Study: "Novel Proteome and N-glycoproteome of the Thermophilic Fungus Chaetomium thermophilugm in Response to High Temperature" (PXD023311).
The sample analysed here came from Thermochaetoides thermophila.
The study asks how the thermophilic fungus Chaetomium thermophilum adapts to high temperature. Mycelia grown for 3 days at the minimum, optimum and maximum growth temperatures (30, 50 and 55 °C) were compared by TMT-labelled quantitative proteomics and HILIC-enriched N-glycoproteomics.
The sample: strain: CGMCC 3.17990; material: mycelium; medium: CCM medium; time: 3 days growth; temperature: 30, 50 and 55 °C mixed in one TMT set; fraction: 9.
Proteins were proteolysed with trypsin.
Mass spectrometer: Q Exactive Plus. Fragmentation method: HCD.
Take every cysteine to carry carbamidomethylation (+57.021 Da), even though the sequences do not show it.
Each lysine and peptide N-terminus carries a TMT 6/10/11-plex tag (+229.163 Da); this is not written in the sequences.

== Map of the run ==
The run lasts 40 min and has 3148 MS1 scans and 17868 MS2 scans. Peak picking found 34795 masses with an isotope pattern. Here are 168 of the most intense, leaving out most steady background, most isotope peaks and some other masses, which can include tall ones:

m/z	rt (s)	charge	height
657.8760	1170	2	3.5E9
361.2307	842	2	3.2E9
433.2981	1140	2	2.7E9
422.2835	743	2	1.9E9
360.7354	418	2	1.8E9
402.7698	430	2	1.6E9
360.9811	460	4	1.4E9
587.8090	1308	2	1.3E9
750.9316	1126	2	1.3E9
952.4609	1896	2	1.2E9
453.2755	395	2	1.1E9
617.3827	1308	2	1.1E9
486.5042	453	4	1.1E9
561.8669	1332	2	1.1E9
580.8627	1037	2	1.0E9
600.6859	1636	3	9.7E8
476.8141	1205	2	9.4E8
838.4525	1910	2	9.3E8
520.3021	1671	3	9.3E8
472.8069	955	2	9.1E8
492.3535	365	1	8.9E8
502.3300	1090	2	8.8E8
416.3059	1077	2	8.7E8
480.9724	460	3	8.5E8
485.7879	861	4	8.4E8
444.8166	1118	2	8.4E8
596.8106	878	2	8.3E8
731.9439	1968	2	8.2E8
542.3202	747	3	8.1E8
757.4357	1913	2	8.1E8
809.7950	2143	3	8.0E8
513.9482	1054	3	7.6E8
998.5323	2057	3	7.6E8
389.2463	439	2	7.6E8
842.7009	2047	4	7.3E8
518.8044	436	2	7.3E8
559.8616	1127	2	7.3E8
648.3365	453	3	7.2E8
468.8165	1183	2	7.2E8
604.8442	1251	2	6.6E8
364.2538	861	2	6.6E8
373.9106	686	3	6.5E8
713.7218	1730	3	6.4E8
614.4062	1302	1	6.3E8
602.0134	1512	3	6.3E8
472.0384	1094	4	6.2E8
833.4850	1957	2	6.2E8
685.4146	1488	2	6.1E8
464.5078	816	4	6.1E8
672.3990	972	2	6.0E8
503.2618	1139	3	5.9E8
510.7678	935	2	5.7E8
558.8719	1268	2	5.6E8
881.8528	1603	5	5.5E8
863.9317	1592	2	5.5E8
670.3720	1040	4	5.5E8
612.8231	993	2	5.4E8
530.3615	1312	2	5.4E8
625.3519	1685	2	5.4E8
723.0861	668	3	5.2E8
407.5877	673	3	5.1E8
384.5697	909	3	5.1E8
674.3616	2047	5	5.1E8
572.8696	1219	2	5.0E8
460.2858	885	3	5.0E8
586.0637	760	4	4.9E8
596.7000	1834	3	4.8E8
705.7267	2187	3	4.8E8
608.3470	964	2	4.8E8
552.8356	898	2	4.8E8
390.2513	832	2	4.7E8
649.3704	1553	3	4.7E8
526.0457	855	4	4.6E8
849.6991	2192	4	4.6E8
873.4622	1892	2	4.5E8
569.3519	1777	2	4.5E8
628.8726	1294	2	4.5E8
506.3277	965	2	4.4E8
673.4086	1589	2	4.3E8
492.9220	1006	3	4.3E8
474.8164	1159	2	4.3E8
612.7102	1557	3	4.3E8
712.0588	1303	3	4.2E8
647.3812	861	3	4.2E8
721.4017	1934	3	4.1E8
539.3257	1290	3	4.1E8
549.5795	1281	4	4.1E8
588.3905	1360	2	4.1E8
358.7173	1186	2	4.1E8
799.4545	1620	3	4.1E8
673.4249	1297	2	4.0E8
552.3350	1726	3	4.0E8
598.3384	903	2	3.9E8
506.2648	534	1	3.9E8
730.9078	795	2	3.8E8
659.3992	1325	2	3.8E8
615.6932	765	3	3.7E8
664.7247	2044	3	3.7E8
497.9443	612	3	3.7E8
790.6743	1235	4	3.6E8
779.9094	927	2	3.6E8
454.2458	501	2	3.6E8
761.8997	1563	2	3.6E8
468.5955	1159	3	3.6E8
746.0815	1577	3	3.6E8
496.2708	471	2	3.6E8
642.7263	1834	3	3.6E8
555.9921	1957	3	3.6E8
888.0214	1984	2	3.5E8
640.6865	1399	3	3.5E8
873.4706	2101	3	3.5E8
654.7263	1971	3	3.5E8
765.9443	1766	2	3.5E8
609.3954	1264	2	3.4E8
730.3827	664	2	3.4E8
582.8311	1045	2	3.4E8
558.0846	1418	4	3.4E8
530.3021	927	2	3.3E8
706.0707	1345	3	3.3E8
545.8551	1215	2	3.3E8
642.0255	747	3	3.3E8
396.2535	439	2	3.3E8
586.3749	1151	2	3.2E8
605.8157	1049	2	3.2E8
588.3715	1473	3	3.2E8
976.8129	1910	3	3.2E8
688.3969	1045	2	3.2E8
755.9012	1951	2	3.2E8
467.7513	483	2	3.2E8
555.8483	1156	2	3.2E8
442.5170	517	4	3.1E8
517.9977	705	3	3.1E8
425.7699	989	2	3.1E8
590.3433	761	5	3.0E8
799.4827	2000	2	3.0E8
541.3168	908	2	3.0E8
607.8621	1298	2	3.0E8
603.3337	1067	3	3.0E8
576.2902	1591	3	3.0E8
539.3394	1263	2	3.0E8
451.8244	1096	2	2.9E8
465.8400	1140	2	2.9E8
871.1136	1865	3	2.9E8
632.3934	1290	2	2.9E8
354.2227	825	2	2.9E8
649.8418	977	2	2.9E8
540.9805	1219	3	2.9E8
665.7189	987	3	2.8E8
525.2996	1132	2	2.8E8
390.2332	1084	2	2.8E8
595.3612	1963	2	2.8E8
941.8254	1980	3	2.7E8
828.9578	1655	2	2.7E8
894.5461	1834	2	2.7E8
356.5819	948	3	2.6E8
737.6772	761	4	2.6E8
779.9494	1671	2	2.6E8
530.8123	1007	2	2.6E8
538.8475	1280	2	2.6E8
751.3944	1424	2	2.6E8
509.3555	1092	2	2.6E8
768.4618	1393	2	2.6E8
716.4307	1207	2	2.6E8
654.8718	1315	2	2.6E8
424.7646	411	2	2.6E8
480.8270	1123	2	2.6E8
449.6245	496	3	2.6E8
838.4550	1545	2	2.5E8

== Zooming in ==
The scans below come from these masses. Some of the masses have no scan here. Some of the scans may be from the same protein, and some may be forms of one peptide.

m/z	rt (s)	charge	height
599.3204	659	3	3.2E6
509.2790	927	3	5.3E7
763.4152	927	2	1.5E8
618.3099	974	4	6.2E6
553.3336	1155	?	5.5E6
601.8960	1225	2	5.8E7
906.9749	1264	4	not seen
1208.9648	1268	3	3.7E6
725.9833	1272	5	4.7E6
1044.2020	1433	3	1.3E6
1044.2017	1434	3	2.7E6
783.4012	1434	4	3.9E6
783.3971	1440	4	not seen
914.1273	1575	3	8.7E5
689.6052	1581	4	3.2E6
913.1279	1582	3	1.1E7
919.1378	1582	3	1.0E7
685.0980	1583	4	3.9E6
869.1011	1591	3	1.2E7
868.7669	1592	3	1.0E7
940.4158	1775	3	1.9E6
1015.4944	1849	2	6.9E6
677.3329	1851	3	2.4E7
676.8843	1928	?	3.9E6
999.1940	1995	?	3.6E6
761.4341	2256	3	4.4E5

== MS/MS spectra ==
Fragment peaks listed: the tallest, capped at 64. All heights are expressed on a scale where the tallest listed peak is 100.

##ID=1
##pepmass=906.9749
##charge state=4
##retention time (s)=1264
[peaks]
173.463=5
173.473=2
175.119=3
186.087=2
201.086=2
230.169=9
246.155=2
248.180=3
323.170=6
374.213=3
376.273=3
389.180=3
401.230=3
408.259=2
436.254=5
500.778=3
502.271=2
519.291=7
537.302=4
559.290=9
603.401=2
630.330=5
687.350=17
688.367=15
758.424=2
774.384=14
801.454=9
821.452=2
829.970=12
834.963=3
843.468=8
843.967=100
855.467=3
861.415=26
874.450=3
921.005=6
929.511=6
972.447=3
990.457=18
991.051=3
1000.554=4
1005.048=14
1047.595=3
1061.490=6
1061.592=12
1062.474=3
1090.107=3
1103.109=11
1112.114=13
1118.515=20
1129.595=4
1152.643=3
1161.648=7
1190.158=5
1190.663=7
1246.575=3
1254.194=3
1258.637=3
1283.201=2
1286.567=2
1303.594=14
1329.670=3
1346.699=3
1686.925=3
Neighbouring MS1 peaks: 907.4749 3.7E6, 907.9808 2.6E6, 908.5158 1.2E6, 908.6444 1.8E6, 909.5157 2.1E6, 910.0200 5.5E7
Annotated peaks: y1 175.119, internal GQ 186.087, internal AE 201.086, cleaved tag 230.169, y2 246.155, internal PGPA 323.170, y3 374.213, internal PGPAI 436.254, y4 502.271, internal PGPAIT 537.302, y5 559.290, y6 630.330, y7 687.350, b4 688.367, y8 774.384, b5 801.454, b11-18^2+ 834.963, b11^2+ 843.967, y9 861.415, b13^2+ 921.005, b6 929.511, y10-18 972.447, y10 990.457, b7 1000.554, b15^2+ 1005.048, y11 1061.490, b16^2+ 1061.592, b17-18^2+ 1103.109, b17^2+ 1112.114, y12 1118.515, b8 1129.595, b18-18^2+ 1152.643, b18^2+ 1161.648, b19^2+ 1190.158, b19^2+ M+1 1190.663, y13 1246.575, b20^2+ 1254.194, b9 1258.637, y14-17 1286.567, y14 1303.594, b10 1329.670, b11 1686.925
Best match: SLEEIQAEEAKPGPAITVGQGAESSGAGQQAR [0.99]
From: C2H2-type domain-containing protein (CTHT_0063690, G0SEG7, Chaetomium thermophilum)

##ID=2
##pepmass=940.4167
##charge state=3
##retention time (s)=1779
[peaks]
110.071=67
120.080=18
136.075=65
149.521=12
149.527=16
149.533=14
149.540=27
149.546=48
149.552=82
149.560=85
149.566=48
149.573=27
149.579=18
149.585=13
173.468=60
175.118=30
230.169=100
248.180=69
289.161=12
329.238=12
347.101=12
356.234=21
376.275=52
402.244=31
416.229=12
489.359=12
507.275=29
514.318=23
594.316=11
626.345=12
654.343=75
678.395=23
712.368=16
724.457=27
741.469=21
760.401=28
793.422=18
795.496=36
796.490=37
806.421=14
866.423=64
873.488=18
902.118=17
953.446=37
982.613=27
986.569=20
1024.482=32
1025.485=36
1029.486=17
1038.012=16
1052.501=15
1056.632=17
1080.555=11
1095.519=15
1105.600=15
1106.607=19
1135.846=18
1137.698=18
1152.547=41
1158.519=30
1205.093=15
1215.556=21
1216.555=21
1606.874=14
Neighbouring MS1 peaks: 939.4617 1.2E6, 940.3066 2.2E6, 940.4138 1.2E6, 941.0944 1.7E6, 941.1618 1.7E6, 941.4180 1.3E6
Annotated peaks: Imm-F 120.080, Imm-Y 136.075, y1 175.118, cleaved tag 230.169, y2 289.161, internal ACD 347.101, y3 402.244, b2 507.275, a3 626.345, b3 654.343, y5 678.395, y6 793.422, b5 866.423, y7 953.446, y8 1024.482, y8 M+1 1025.485, b6 1029.486, y9 1095.519, y10 1152.547, b7 1158.519, b8 1215.556, b8 M+1 1216.555
Best match: NYFPDYEGGDDYGAACDYILNR with an M+2 precursor [0.99]
From: Uncharacterized protein (CTHT_0022920, G0S4I2, Chaetomium thermophilum)

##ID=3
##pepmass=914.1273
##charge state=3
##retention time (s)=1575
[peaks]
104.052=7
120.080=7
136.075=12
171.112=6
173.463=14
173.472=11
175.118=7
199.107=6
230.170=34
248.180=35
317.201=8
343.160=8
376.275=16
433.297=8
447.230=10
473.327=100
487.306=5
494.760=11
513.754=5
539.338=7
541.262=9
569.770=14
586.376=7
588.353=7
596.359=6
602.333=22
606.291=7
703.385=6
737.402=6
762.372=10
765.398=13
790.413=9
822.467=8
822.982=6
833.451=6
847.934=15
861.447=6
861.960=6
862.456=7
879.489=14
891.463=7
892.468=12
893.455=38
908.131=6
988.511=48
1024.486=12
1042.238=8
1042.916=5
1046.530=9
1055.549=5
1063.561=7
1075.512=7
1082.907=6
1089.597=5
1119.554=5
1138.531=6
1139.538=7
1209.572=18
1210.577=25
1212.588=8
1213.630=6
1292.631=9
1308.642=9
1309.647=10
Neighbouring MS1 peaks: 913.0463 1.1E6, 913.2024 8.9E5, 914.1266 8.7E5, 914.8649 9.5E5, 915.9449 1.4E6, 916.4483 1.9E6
Annotated peaks: Imm-M 104.052, Imm-Y 136.075, internal AV 171.112, internal PT 199.107, cleaved tag 230.170, internal LND 343.160, y1 376.275, y2 473.327, y7^2+ 494.760, y3 588.353, b4 602.333, y4 703.385, a5 737.402, b5 765.398, y5 790.413, y6 891.463, y6 M+1 892.468, b6 893.455, y7 988.511, b7 1024.486, b9 1138.531, b9 M+1 1139.538, b10 1209.572, b10 M+1 1210.577, b11 1308.642, b11 M+1 1309.647
Best match: ESGVYQMGGAVLNDVPTSDDPK with an M+3 precursor [0.50] / ESGVYQMGGAVLN(deam)DVPTSDDPK with an M+2 precursor [0.45]
Either deamidation, or the instrument picked a heavier isotope.
From: C2H2-type domain-containing protein (CTHT_0063690, G0SEG7, Chaetomium thermophilum)

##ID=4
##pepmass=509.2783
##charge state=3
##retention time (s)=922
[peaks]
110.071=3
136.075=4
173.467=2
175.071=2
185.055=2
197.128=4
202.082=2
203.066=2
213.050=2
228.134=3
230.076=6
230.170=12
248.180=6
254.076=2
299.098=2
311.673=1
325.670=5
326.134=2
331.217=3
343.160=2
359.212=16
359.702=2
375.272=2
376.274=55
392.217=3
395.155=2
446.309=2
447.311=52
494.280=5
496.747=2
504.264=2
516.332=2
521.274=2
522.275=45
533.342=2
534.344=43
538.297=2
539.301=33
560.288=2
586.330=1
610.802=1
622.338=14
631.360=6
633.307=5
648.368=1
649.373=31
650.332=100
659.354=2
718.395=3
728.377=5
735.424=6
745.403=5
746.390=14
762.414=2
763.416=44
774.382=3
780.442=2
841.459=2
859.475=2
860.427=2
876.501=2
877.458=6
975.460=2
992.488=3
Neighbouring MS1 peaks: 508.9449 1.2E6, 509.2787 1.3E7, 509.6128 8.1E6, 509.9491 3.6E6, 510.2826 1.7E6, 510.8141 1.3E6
Annotated peaks: Imm-Y 136.075, internal DS-28 175.071, internal DS-18 185.055, internal ND-28 202.082, internal DS 203.066, internal LN 228.134, internal ND 230.076, cleaved tag 230.170, a1 331.217, internal LND 343.160, b1 359.212, y1 376.274, y2 447.311, a2 494.280, b2-18 504.264, y3-18 516.332, b2 522.275, y3 534.344, a3 622.338, y4-18 631.360, b3-17 633.307, y4 649.373, b3 650.332, a4 735.424, b4-18 745.403, b4-17 746.390, b4 763.416, y6-17 859.475, b5-17 860.427, y6 876.501, b5 877.458, b6-17 975.460, b6 992.488
Best match: EYQLNDSAK [0.99]
From: Uncharacterized protein (CTHT_0022920, G0S4I2, Chaetomium thermophilum)

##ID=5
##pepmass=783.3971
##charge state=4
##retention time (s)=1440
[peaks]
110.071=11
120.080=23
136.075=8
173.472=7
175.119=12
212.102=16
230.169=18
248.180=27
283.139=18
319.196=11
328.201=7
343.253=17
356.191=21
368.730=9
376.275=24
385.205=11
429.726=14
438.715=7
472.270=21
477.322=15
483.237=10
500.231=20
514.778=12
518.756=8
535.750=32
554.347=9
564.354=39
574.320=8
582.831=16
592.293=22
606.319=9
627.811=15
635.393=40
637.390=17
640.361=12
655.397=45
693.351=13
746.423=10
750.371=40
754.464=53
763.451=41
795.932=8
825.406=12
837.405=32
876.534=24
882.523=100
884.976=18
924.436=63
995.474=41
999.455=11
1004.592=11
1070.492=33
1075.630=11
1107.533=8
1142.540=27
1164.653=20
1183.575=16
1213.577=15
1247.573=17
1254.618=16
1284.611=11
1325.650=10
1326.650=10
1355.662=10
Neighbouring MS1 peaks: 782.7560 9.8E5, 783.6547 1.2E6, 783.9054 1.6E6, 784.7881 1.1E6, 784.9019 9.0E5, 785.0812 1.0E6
Annotated peaks: Imm-F 120.080, y1 175.119, internal PN 212.102, cleaved tag 230.169, internal PNA 283.139, b1 343.253, b3 554.347, y6 606.319, b4-18 637.390, b4 655.397, y7 693.351, y8 750.371, b5 754.464, y9 837.405, b6 882.523, y10 924.436, y11 995.474, y12 1142.540, b9 1164.653, y13 1213.577, y14 1284.611, y15 1355.662
Best match: LPNTVQPNAPSPTASAAAAFASSGSSTATAR [0.90]
From: C2H2-type domain-containing protein (CTHT_0063690, G0SEG7, Chaetomium thermophilum)

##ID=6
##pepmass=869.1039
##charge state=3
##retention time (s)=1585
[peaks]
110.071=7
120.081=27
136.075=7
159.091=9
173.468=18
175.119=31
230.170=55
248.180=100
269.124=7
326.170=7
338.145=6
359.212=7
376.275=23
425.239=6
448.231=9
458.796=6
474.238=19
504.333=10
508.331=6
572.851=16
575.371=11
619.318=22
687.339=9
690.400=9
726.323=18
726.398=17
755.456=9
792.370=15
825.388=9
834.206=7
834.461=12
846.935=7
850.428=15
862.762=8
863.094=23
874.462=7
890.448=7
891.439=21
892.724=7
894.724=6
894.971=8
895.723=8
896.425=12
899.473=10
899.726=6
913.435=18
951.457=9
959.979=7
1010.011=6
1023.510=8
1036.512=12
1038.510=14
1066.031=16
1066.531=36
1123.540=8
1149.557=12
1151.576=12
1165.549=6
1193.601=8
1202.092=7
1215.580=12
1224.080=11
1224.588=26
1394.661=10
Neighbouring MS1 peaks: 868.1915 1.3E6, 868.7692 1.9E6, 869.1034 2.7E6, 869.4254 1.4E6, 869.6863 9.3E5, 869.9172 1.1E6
Annotated peaks: Imm-F 120.081, y1 175.119, cleaved tag 230.170, b1 359.212, b2 474.238, y12^2+ 619.318, y7 687.339, b5 792.370, parent-18^3+ 862.762, parent-17^3+ 863.094, b6 891.439, y9 913.435, b17^2+ 1023.510, b7 1038.510, y20^2+ 1066.031, y20^2+ M+1 1066.531, y21^2+ 1123.540, y11-17 1149.557, b21^2+ 1215.580
Best match: EDGFNVFLSEAPRPEGAPASER with an M+1 precursor [0.99]
From: Putative mitochondrial outer membrane beta-barrel protein (CTHT_0046540, G0S9N6, Chaetomium thermophilum)

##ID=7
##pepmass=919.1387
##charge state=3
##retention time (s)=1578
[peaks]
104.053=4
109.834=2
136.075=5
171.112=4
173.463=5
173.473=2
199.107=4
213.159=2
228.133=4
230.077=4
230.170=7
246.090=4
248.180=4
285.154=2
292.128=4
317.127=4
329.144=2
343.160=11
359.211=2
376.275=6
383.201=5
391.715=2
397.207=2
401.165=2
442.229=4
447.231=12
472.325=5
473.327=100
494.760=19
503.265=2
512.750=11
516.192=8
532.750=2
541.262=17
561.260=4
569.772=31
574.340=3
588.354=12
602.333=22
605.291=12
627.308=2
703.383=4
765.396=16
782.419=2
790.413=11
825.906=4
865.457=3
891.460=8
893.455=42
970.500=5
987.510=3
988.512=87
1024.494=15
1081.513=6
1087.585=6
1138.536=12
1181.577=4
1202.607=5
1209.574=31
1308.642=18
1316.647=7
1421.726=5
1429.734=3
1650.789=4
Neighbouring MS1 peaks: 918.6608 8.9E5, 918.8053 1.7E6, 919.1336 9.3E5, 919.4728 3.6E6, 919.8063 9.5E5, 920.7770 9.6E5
Annotated peaks: Imm-M 104.053, Imm-Y 136.075, internal AV 171.112, internal VL 213.159, internal LN 228.133, internal ND 230.077, cleaved tag 230.170, internal MGG 246.090, internal GGAV 285.154, internal YQ 292.128, internal QMG 317.127, internal NDV 329.144, internal LND 343.160, b1 359.211, y1 376.275, internal VLND 442.229, y2 473.327, b3 503.265, a4 574.340, y3 588.354, b4 602.333, y4 703.383, b5 765.396, y5 790.413, a6 865.457, y6 891.460, b6 893.455, b7 1024.494, b8 1081.513, b9 1138.536, a10 1181.577, b10 1209.574, b11 1308.642, b12 1421.726, b14 1650.789
Best match: ESGVYQMGGAVLNDVP(ox)TSDDPK with an M+2 precursor [0.90]
From: C2H2-type domain-containing protein (CTHT_0063690, G0SEG7, Chaetomium thermophilum)

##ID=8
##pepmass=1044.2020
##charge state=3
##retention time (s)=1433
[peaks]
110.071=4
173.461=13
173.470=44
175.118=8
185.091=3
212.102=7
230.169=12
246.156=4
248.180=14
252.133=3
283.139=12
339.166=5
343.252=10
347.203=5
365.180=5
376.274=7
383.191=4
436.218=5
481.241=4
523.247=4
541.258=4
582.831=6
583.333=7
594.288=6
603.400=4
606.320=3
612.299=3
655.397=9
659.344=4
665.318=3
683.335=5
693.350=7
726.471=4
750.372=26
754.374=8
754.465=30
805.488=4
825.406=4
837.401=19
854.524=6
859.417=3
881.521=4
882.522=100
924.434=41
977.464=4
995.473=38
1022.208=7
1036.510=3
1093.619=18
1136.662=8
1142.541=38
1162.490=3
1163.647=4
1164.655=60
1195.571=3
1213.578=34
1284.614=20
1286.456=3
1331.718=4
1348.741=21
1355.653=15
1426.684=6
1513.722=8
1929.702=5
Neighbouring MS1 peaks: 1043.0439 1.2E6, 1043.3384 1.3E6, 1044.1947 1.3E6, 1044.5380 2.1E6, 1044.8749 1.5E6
Same neutral mass as scan 5, in a different charge state and at about the same time. Recurring here: scan 5's y8, y9, y10, y11, y12, y13, y14 and y15.
Annotated peaks: y1 175.118, internal PS 185.091, internal PN 212.102, cleaved tag 230.169, y2 246.156, internal PNA 283.139, b1 343.252, y3 347.203, internal PSPT 383.191, internal PSPTAS 541.258, y6 606.320, b4 655.397, y7 693.350, a5 726.471, y8 750.372, b5 754.465, y9 837.401, a6 854.524, b6 882.522, y10 924.434, y11-18 977.464, y11 995.473, b8 1093.619, a9 1136.662, y12 1142.541, b9 1164.655, y13-18 1195.571, y13 1213.578, y14 1284.614, b11-17 1331.718, b11 1348.741, y15 1355.653, y16 1426.684, y17 1513.722
Best match: LPNTVQPNAPSPTASAAAAFASSGSSTATAR [0.99]
From: C2H2-type domain-containing protein (CTHT_0063690, G0SEG7, Chaetomium thermophilum)

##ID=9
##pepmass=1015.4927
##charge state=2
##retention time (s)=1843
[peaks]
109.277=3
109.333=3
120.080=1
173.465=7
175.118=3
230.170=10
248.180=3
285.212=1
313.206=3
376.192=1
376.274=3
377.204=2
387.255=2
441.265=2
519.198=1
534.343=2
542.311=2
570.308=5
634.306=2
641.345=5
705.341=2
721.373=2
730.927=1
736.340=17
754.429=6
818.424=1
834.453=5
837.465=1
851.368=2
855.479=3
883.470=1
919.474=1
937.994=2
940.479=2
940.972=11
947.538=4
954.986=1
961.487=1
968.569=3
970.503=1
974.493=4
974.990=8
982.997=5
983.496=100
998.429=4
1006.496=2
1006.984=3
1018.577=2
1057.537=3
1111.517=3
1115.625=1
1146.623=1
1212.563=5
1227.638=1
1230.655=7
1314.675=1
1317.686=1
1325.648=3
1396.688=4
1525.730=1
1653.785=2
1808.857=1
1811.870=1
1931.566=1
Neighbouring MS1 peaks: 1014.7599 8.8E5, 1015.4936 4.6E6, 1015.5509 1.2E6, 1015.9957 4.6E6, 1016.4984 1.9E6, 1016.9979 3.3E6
Annotated peaks: Imm-F 120.080, y1 175.118, cleaved tag 230.170, y3 376.192, b1 377.204, b2-64 441.265, y4-17 519.198, b3-64 570.308, b3 634.306, b4-64 641.345, b4 705.341, y6 736.340, b5-64 754.429, b5 818.424, y7 851.368, b6-64 855.479, b6 919.474, parent-64^2+ 983.496, y8 998.429, parent-18^2+ 1006.496, parent-17^2+ 1006.984, y9 1111.517, b8-64 1115.625, y10 1212.563, b9-64 1230.655, b10-64 1317.686, y11 1325.648, y12 1396.688, y13 1525.730, y14 1653.785
Best match: M(ox)QEALTLFDSICNSR [0.99]
From: Uncharacterized protein (CTHT_0022920, G0S4I2, Chaetomium thermophilum)

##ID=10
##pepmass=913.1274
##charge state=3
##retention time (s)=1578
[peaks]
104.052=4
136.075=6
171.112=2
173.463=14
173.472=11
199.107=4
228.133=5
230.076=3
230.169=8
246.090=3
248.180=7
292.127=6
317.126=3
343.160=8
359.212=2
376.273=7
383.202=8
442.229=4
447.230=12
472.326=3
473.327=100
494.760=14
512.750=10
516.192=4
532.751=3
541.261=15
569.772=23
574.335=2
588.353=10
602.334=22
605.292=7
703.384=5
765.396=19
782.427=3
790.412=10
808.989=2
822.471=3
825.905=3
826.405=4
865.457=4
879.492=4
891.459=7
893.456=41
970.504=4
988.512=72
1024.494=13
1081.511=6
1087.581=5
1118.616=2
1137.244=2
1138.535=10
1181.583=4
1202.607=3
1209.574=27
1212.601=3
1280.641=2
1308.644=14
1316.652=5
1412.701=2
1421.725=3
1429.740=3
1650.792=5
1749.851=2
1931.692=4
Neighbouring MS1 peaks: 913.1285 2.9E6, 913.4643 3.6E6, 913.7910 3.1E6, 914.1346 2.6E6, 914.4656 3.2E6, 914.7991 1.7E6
Annotated peaks: Imm-M 104.052, Imm-Y 136.075, internal AV 171.112, internal PT 199.107, internal LN 228.133, internal ND 230.076, cleaved tag 230.169, internal MGG 246.090, internal YQ 292.127, internal QMG 317.126, internal LND 343.160, b1 359.212, y1 376.273, internal VLND 442.229, y2 473.327, y7^2+ 494.760, internal PTSDD 516.192, a4 574.335, y3 588.353, b4 602.334, y4 703.384, b5 765.396, y5 790.412, a6 865.457, y6 891.459, b6 893.456, y7-18 970.504, y7 988.512, b7 1024.494, b8 1081.511, y8 1087.581, b9 1138.535, y21-17^2+ 1181.583, y9 1202.607, b10 1209.574, a11 1280.641, b11 1308.644, y10 1316.652, y11-17 1412.701, b12 1421.725, y11 1429.740, b14 1650.792, b15 1749.851
Best match: ESGVYQMGGAVLNDVPTSDDPK [0.99]
From: C2H2-type domain-containing protein (CTHT_0063690, G0SEG7, Chaetomium thermophilum)

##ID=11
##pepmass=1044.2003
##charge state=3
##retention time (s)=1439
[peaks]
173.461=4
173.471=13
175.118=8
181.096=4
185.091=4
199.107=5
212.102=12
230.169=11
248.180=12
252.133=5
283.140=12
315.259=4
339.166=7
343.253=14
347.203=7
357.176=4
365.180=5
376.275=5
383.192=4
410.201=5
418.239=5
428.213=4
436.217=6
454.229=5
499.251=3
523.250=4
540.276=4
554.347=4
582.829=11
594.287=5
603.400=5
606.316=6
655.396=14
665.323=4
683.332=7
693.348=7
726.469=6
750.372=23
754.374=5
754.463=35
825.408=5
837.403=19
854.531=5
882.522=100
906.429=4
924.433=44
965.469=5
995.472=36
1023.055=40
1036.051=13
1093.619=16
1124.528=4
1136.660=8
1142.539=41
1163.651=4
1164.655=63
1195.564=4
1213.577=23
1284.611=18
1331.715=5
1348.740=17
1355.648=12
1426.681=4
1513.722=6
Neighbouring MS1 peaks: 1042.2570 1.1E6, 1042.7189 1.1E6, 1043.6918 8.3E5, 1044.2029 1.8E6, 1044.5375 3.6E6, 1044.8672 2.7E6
Same precursor as scan 8 and at about the same time. The peaks in common include that scan's y10, y11, y12, y13, y14, y15, y16 and y17.
Annotated peaks: y1 175.118, internal PT-18 181.096, internal PS 185.091, internal PT 199.107, internal PN 212.102, cleaved tag 230.169, internal PNA 283.140, a1 315.259, b1 343.253, y3 347.203, internal SPTA 357.176, internal PSPT 383.192, y9-18^2+ 410.201, y4 418.239, internal PTASA 428.213, internal PSPTA 454.229, internal PTASAA 499.251, internal PNTVQ 540.276, b3 554.347, y6 606.316, b4 655.396, y7 693.348, a5 726.469, y8 750.372, b5 754.463, y9 837.403, a6 854.531, b6 882.522, y10-18 906.429, y10 924.433, y11 995.472, b8 1093.619, y12-18 1124.528, a9 1136.660, y12 1142.539, b9 1164.655, y13-18 1195.564, y13 1213.577, y14 1284.611, b11-17 1331.715, b11 1348.740, y15 1355.648, y16 1426.681, y17 1513.722
Best match: LPNTVQPNAPSPTASAAAAFASSGSSTATAR [0.99]
From: C2H2-type domain-containing protein (CTHT_0063690, G0SEG7, Chaetomium thermophilum)

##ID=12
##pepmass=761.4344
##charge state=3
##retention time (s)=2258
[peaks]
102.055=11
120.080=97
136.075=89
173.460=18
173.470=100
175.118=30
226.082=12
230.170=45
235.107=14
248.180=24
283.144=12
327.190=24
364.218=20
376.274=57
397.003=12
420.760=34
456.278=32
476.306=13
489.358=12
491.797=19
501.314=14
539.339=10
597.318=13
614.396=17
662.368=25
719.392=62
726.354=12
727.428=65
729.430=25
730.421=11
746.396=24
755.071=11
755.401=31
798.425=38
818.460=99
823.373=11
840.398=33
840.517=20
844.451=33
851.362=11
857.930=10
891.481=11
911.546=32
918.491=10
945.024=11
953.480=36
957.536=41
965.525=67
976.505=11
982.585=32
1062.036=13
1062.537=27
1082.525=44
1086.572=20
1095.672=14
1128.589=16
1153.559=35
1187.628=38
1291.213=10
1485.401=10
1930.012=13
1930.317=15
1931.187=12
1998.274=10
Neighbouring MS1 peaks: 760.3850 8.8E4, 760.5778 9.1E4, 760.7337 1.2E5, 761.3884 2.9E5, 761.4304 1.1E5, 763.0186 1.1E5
Annotated peaks: Imm-E 102.055, y1 175.118, cleaved tag 230.170, y4 501.314, y5 614.396, b5 727.428, y6 729.430, b6 840.517, y7 844.451, b7 911.546, y8 957.536, b8 982.585, y9 1086.572, b9 1095.672, y10 1187.628
Best match: QQLGALAALTELDDILNVR [0.99]
From: Serine/threonine-protein kinase Tel1 (CTHT_0023400, G0S4S9, Chaetomium thermophilum)
Probably co-isolated: FVADGVFYAELNEFFQR (3+, m/z 761.05): b2 476.306, b4 662.368, b5 719.392, y5 726.354, b6 818.460, y6 840.398, y7 953.480, b7 965.525, y8 1082.525, b8 1128.589, y9 1153.559

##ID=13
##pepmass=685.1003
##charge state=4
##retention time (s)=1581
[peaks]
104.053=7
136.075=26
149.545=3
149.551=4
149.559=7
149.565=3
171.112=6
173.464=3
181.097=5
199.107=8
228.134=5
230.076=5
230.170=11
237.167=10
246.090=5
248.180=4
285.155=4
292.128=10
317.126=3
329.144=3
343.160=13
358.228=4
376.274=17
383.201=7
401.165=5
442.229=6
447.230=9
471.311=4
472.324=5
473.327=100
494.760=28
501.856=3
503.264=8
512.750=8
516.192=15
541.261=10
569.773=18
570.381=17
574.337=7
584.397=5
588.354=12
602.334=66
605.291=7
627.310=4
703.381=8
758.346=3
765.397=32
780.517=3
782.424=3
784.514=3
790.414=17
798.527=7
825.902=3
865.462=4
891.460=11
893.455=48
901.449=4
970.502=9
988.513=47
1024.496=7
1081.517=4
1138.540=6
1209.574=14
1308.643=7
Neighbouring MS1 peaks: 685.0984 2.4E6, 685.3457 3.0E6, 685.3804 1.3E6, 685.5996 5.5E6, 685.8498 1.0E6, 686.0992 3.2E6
The same neutral mass as scan 10, at another charge and at about the same time. Shared peaks include that scan's y1, y2, y3, y4, y5, y6, y7 and y7^2+.
Annotated peaks: Imm-M 104.053, Imm-Y 136.075, internal AV 171.112, internal PT-18 181.097, internal PT 199.107, internal LN 228.134, internal ND 230.076, cleaved tag 230.170, y2^2+ 237.167, internal MGG 246.090, internal GGAV 285.155, internal YQ 292.128, internal QMG 317.126, internal NDV 329.144, internal LND 343.160, y1 376.274, internal PTSD 401.165, internal VLND 442.229, y2 473.327, y7^2+ 494.760, b3 503.264, internal PTSDD 516.192, a4 574.337, y3 588.354, b4 602.334, y4 703.381, b5 765.397, y5 790.414, a6 865.462, y6 891.460, b6 893.455, y7-18 970.502, y7 988.513, b7 1024.496, b8 1081.517, b9 1138.540, b10 1209.574, b11 1308.643
Best match: ESGVYQMGGAVLNDVPTSDDPK [0.99]
From: C2H2-type domain-containing protein (CTHT_0063690, G0SEG7, Chaetomium thermophilum)
Probably co-isolated: QLITIPPK (2+, m/z 684.45): b2 471.311, y3 570.381, b3 584.397, y5 784.514, b5 798.527

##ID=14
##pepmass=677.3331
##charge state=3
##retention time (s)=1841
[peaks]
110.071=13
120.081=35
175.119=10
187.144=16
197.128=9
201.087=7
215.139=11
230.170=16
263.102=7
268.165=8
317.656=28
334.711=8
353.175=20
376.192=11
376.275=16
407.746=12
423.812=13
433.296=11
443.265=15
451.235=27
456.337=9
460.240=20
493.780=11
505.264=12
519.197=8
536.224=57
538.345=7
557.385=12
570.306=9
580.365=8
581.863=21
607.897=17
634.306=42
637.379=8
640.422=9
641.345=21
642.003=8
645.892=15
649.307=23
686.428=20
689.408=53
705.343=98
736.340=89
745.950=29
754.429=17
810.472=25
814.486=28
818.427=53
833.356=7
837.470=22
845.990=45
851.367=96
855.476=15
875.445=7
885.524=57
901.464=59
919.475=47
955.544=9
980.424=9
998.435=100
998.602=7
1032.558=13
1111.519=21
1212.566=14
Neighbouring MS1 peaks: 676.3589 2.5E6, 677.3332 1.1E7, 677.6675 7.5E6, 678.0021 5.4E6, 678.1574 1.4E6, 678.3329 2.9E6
Same neutral mass as scan 9, at another charge and at about the same time. Recurring here: scan 9's b6, y1, y3, y6, y7, y8, y9 and y10.
Annotated peaks: Imm-F 120.081, y1 175.119, internal LT-28 187.144, internal LT-18 197.128, internal EA 201.087, internal LT 215.139, cleaved tag 230.170, internal FD 263.102, y3 376.192, b2 505.264, y4-17 519.197, y4 536.224, b3-64 570.306, b3 634.306, b4-64 641.345, y5 649.307, b4 705.343, y6 736.340, b5-64 754.429, b5 818.427, y7-18 833.356, y7 851.367, b6-64 855.476, b6-18 901.464, b6 919.475, y8-18 980.424, y8 998.435, b7 1032.558, y9 1111.519, y10 1212.566
Best match: M(ox)QEALTLFDSICNSR [0.99]
From: Uncharacterized protein (CTHT_0022920, G0S4I2, Chaetomium thermophilum)

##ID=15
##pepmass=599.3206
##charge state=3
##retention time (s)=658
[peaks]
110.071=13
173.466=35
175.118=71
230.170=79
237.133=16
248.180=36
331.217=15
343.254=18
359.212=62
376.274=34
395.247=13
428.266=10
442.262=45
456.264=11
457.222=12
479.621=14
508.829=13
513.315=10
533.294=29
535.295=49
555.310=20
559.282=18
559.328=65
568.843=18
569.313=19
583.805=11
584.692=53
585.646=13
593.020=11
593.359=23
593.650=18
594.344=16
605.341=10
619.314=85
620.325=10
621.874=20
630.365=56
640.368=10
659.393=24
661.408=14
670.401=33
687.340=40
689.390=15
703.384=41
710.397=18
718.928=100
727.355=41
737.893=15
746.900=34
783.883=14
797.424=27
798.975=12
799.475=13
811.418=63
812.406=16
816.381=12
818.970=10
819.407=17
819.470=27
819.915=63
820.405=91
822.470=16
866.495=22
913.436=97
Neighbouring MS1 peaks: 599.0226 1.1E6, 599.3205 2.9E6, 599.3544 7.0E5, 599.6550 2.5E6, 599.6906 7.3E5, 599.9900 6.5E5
Annotated peaks: y1 175.118, cleaved tag 230.170, b1 343.254, b6^2+ 442.262, y9^2+ 457.222, b8^2+ 555.310, y5 559.282, b3 559.328, parent-17^3+ 593.650, y12^2+ 619.314, b4 630.365, y7 687.340, b12^2+ 703.384, y14^2+ 727.355, b13-18^2+ 737.893, b13^2+ 746.900, b14^2+ 811.418, y8 816.381, b6-17 866.495, y9 913.436
Best match: LSEAPRPEGAPASER [0.99]
From: Putative mitochondrial outer membrane beta-barrel protein (CTHT_0046540, G0S9N6, Chaetomium thermophilum)

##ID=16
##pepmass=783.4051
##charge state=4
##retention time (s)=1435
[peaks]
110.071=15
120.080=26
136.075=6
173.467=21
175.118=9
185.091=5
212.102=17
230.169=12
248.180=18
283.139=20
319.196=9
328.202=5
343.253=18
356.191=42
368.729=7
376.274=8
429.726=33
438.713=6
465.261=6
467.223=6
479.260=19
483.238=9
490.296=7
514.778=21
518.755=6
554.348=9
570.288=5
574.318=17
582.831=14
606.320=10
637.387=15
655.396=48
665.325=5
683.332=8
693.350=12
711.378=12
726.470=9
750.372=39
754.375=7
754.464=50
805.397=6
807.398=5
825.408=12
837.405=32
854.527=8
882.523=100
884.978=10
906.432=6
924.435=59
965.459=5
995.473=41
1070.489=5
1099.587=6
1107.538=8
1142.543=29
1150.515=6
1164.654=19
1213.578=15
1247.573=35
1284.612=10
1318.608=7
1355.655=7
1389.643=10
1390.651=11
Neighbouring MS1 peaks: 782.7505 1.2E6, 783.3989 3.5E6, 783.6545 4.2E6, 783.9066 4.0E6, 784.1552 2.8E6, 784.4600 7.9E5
The same neutral mass as scan 8, at another charge and at about the same time. Recurring here: that scan's y8, y9, y10, y11, y12, y13, y14 and y15.
Annotated peaks: Imm-F 120.080, y1 175.118, internal PS 185.091, internal PN 212.102, cleaved tag 230.169, internal PNA 283.139, b1 343.253, internal PNAPS 467.223, b3 554.348, y6 606.320, b4-18 637.387, b4 655.396, y7 693.350, a5 726.470, y8 750.372, b5 754.464, y9 837.405, a6 854.527, b6 882.523, y10-18 906.432, y10 924.435, y11 995.473, y12 1142.543, b9 1164.654, y13 1213.578, y14 1284.612, y15 1355.655
Best match: LPNTVQPNAPSPTASAAAAFASSGSSTATAR [0.99]
From: C2H2-type domain-containing protein (CTHT_0063690, G0SEG7, Chaetomium thermophilum)

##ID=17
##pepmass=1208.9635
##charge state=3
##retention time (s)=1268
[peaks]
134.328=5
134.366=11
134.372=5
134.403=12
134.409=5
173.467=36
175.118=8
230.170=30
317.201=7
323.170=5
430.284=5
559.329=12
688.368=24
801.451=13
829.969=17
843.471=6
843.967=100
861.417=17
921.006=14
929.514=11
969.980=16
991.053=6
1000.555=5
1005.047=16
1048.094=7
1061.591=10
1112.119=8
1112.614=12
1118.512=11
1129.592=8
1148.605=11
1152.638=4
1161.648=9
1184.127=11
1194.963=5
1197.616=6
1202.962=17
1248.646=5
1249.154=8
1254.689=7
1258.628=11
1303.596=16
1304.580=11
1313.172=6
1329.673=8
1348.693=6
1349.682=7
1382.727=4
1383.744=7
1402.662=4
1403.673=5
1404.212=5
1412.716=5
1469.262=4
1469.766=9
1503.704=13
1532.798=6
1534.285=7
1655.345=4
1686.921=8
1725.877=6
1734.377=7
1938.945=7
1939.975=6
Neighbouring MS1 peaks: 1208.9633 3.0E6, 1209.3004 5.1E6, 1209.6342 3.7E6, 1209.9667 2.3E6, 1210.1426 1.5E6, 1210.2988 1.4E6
The same neutral mass as scan 1, at another charge and at about the same time. The peaks in common include that scan's b15^2+, b16^2+, b17^2+, b18^2+, y1, y9, y12 and y14.
Annotated peaks: y1 175.118, cleaved tag 230.170, b1 317.201, internal PGPA 323.170, b2 430.284, b3 559.329, b4 688.368, b5 801.451, b11^2+ 843.967, y9 861.417, b13^2+ 921.006, b6 929.514, y21^2+ 969.980, b7 1000.555, b15^2+ 1005.047, b16^2+ 1061.591, b17^2+ 1112.119, b17^2+ M+1 1112.614, y12 1118.512, b8 1129.592, y22^2+ 1148.605, b18-18^2+ 1152.638, b18^2+ 1161.648, y23^2+ 1184.127, parent-18^3+ 1202.962, y24^2+ 1248.646, y24^2+ M+1 1249.154, b9 1258.628, y14 1303.596, y25^2+ 1313.172, b10 1329.673, y26^2+ 1348.693, b23^2+ 1382.727, y15 1402.662, y15 M+1 1403.673, y27-17^2+ 1404.212, y27^2+ 1412.716, y28^2+ 1469.262, b25^2+ 1469.766, y16 1503.704, b11 1686.921, b31^2+ 1725.877, y21 1938.945
Best match: SLEEIQAEEAKPGPAITVGQGAESSGAGQQAR [0.99]
From: C2H2-type domain-containing protein (CTHT_0063690, G0SEG7, Chaetomium thermophilum)

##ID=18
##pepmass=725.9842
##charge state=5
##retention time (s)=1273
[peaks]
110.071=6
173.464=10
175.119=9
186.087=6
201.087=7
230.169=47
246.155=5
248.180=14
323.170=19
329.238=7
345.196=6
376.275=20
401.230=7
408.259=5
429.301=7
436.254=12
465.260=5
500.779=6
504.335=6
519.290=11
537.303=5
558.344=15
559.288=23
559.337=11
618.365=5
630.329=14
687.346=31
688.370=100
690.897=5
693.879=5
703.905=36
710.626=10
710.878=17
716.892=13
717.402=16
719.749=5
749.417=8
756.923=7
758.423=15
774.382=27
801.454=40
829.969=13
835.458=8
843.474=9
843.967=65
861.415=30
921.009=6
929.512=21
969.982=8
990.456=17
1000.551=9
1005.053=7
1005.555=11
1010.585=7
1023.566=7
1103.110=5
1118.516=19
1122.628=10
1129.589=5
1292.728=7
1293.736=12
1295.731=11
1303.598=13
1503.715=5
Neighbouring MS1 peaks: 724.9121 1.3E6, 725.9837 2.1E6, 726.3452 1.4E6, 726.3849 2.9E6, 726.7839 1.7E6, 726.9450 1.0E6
Annotated peaks: y1 175.119, internal GQ 186.087, internal AE 201.087, cleaved tag 230.169, y2 246.155, internal PGPA 323.170, internal AK 429.301, internal PGPAI 436.254, internal PGPAIT 537.303, internal EAK 558.344, y5 559.288, y6 630.329, y7 687.346, b4 688.370, y8 774.382, b5 801.454, b11-17^2+ 835.458, b11^2+ 843.967, y9 861.415, b13^2+ 921.009, b6 929.512, y21^2+ 969.982, y10 990.456, b7 1000.551, b15^2+ 1005.053, b15^2+ M+1 1005.555, b17-18^2+ 1103.110, y12 1118.516, b8 1129.589, y14 1303.598, y16 1503.715
Best match: SLEEIQAEEAKPGPAITVGQGAESSGAGQQAR with an M+1 precursor [0.99]
From: C2H2-type domain-containing protein (CTHT_0063690, G0SEG7, Chaetomium thermophilum)

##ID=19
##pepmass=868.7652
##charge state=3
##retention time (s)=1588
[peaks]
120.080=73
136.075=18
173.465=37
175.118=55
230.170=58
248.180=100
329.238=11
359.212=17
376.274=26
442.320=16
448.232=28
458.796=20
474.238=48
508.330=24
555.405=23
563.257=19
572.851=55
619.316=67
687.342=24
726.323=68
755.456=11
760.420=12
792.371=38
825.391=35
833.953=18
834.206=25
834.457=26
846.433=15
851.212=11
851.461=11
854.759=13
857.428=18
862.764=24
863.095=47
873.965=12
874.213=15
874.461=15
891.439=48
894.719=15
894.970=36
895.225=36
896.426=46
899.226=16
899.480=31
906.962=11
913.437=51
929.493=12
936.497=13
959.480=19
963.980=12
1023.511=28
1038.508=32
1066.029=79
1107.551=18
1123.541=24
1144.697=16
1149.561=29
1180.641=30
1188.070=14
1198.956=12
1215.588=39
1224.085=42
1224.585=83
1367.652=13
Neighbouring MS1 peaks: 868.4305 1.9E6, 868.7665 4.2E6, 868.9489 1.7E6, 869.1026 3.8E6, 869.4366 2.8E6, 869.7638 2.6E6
Relative to scan 15, the neutral mass is about 808.33 Da heavier. The peaks in common include scan 15's y1, y7, y9 and y12^2+. Moved by the same mass, divided by the ion's charge: that scan's b3 to 1367.652 (b10 here), b6^2+ to 846.433 (b13^2+ here), b8^2+ to 959.480 (b15^2+ here), b12^2+ to 1107.551 (b19^2+ here), b14^2+ to 1215.588 (b21^2+ here).
Annotated peaks: Imm-F 120.080, y1 175.118, cleaved tag 230.170, b1 359.212, b2 474.238, y12^2+ 619.316, y7 687.342, b5 792.371, b13^2+ 846.433, y16^2+ 857.428, parent-18^3+ 862.764, parent-17^3+ 863.095, b6 891.439, y17^2+ 906.962, y9 913.437, b15^2+ 959.480, y18^2+ 963.980, b17^2+ 1023.511, b7 1038.508, y20^2+ 1066.029, b19^2+ 1107.551, y21^2+ 1123.541, y11-17 1149.561, b21^2+ 1215.588, b10 1367.652
Best match: EDGFNVFLSEAPRPEGAPASER [0.99]
From: Putative mitochondrial outer membrane beta-barrel protein (CTHT_0046540, G0S9N6, Chaetomium thermophilum)

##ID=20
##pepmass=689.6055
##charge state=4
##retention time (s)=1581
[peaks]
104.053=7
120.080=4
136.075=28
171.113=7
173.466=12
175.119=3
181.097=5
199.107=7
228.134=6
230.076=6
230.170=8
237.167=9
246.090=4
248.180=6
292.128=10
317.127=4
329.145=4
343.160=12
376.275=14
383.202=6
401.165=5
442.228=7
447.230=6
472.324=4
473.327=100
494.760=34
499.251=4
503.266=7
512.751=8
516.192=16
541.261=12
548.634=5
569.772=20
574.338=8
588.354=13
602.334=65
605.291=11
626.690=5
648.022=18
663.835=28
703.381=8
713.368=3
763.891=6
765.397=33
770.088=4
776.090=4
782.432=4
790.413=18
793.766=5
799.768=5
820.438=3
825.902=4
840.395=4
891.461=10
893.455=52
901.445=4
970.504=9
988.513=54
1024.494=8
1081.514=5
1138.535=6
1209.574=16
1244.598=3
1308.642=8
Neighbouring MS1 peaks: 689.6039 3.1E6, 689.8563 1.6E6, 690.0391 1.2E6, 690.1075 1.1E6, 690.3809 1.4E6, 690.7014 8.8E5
Annotated peaks: Imm-M 104.053, Imm-Y 136.075, internal AV 171.113, internal LN 228.134, internal ND 230.076, cleaved tag 230.170, y2^2+ 237.167, internal MGG 246.090, internal YQ 292.128, internal QMG 317.127, internal NDV 329.145, internal LND 343.160, y1 376.275, internal VLND 442.228, y2 473.327, b3 503.266, a4 574.338, y3 588.354, b4 602.334, y4 703.381, y12-18^2+ 763.891, b5 765.397, y5 790.413, y6 891.461, b6 893.455, b7 1024.494, b8 1081.514, b9 1138.535, b10 1209.574, b11 1308.642
Best match: ESGVYQMGGAVLNDVP(ox)TSDDPK with an M+2 precursor [0.90]
From: C2H2-type domain-containing protein (CTHT_0063690, G0SEG7, Chaetomium thermophilum)

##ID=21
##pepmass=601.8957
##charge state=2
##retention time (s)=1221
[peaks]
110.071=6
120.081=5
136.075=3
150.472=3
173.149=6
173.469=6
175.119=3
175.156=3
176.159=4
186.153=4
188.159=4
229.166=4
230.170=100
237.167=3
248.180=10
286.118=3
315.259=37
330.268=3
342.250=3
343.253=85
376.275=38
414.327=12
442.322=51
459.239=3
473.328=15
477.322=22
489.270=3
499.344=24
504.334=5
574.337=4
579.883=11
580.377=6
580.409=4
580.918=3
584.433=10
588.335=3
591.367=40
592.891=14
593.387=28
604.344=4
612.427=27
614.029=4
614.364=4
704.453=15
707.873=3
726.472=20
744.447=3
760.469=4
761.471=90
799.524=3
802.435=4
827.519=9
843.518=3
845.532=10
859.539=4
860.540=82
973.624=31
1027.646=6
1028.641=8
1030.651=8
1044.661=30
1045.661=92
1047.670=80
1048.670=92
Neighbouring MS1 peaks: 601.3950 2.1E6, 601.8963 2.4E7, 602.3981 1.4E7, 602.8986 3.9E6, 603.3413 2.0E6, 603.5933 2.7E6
Annotated peaks: cleaved tag 230.170, a1 315.259, b1 343.253, y1 376.275, a2 414.327, b2 442.322, y2 477.322, b3 499.344, y3-17 574.337, a4 584.433, y3 591.367, parent-18^2+ 592.891, parent-17^2+ 593.387, b4 612.427, y4 704.453, b5 726.472, y5-17 744.447, y5 761.471, a6 799.524, b6 827.519, y6-17 843.518, y6 860.540
Best match: LVGLNTK [0.99]
From: Putative mitochondrial outer membrane beta-barrel protein (CTHT_0046540, G0S9N6, Chaetomium thermophilum)

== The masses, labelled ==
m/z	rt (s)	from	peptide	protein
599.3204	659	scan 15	LSEAPRPEGAPASER	Putative mitochondrial outer membrane beta-barrel protein (G0S9N6)
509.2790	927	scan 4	EYQLNDSAK	Uncharacterized protein (G0S4I2)
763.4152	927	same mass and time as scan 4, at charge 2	EYQLNDSAK	Uncharacterized protein (G0S4I2)
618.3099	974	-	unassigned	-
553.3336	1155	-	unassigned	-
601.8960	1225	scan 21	LVGLNTK	Putative mitochondrial outer membrane beta-barrel protein (G0S9N6)
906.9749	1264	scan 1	SLEEIQAEEAKPGPAITVGQGAESSGAGQQAR	C2H2-type domain-containing protein (G0SEG7)
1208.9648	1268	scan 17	SLEEIQAEEAKPGPAITVGQGAESSGAGQQAR	C2H2-type domain-containing protein (G0SEG7)
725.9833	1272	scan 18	SLEEIQAEEAKPGPAITVGQGAESSGAGQQAR with an M+1 precursor	C2H2-type domain-containing protein (G0SEG7)
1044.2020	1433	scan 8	LPNTVQPNAPSPTASAAAAFASSGSSTATAR	C2H2-type domain-containing protein (G0SEG7)
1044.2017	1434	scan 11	LPNTVQPNAPSPTASAAAAFASSGSSTATAR	C2H2-type domain-containing protein (G0SEG7)
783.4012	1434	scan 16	LPNTVQPNAPSPTASAAAAFASSGSSTATAR	C2H2-type domain-containing protein (G0SEG7)
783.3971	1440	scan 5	LPNTVQPNAPSPTASAAAAFASSGSSTATAR	C2H2-type domain-containing protein (G0SEG7)
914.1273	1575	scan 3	ESGVYQMGGAVLNDVPTSDDPK with an M+3 precursor (uncertain)	C2H2-type domain-containing protein (G0SEG7)
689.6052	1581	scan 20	ESGVYQMGGAVLNDVP(ox)TSDDPK with an M+2 precursor	C2H2-type domain-containing protein (G0SEG7)
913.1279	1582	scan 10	ESGVYQMGGAVLNDVPTSDDPK	C2H2-type domain-containing protein (G0SEG7)
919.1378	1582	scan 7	ESGVYQMGGAVLNDVP(ox)TSDDPK with an M+2 precursor	C2H2-type domain-containing protein (G0SEG7)
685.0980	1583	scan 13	ESGVYQMGGAVLNDVPTSDDPK	C2H2-type domain-containing protein (G0SEG7)
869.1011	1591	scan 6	EDGFNVFLSEAPRPEGAPASER with an M+1 precursor	Putative mitochondrial outer membrane beta-barrel protein (G0S9N6)
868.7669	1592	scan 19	EDGFNVFLSEAPRPEGAPASER	Putative mitochondrial outer membrane beta-barrel protein (G0S9N6)
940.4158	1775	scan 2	NYFPDYEGGDDYGAACDYILNR with an M+2 precursor	Uncharacterized protein (G0S4I2)
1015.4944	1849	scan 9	M(ox)QEALTLFDSICNSR	Uncharacterized protein (G0S4I2)
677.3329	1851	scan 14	M(ox)QEALTLFDSICNSR	Uncharacterized protein (G0S4I2)
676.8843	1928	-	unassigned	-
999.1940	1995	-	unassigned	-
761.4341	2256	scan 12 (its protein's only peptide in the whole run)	QQLGALAALTELDDILNVR	Serine/threonine-protein kinase Tel1 (G0S4S9) (rests on one peptide)

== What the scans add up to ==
- Scans 1, 3, 5, 7, 8, 10, 11, 13, 16, 17, 18 and 20: 3 peptides of C2H2-type domain-containing protein (CTHT_0063690, G0SEG7, Chaetomium thermophilum). These scans cover residues 43-74, 217-247 and 472-493 of its 545 residues.
- Scans 2, 4, 9 and 14: 3 peptides of Uncharacterized protein (CTHT_0022920, G0S4I2, Chaetomium thermophilum). These scans cover residues 145-153, 243-257 and 285-306 of its 353 residues.
- Scans 6, 15, 19 and 21: 3 peptides of Putative mitochondrial outer membrane beta-barrel protein (CTHT_0046540, G0S9N6, Chaetomium thermophilum). These scans cover residues 103-124 and 423-429 of its 510 residues.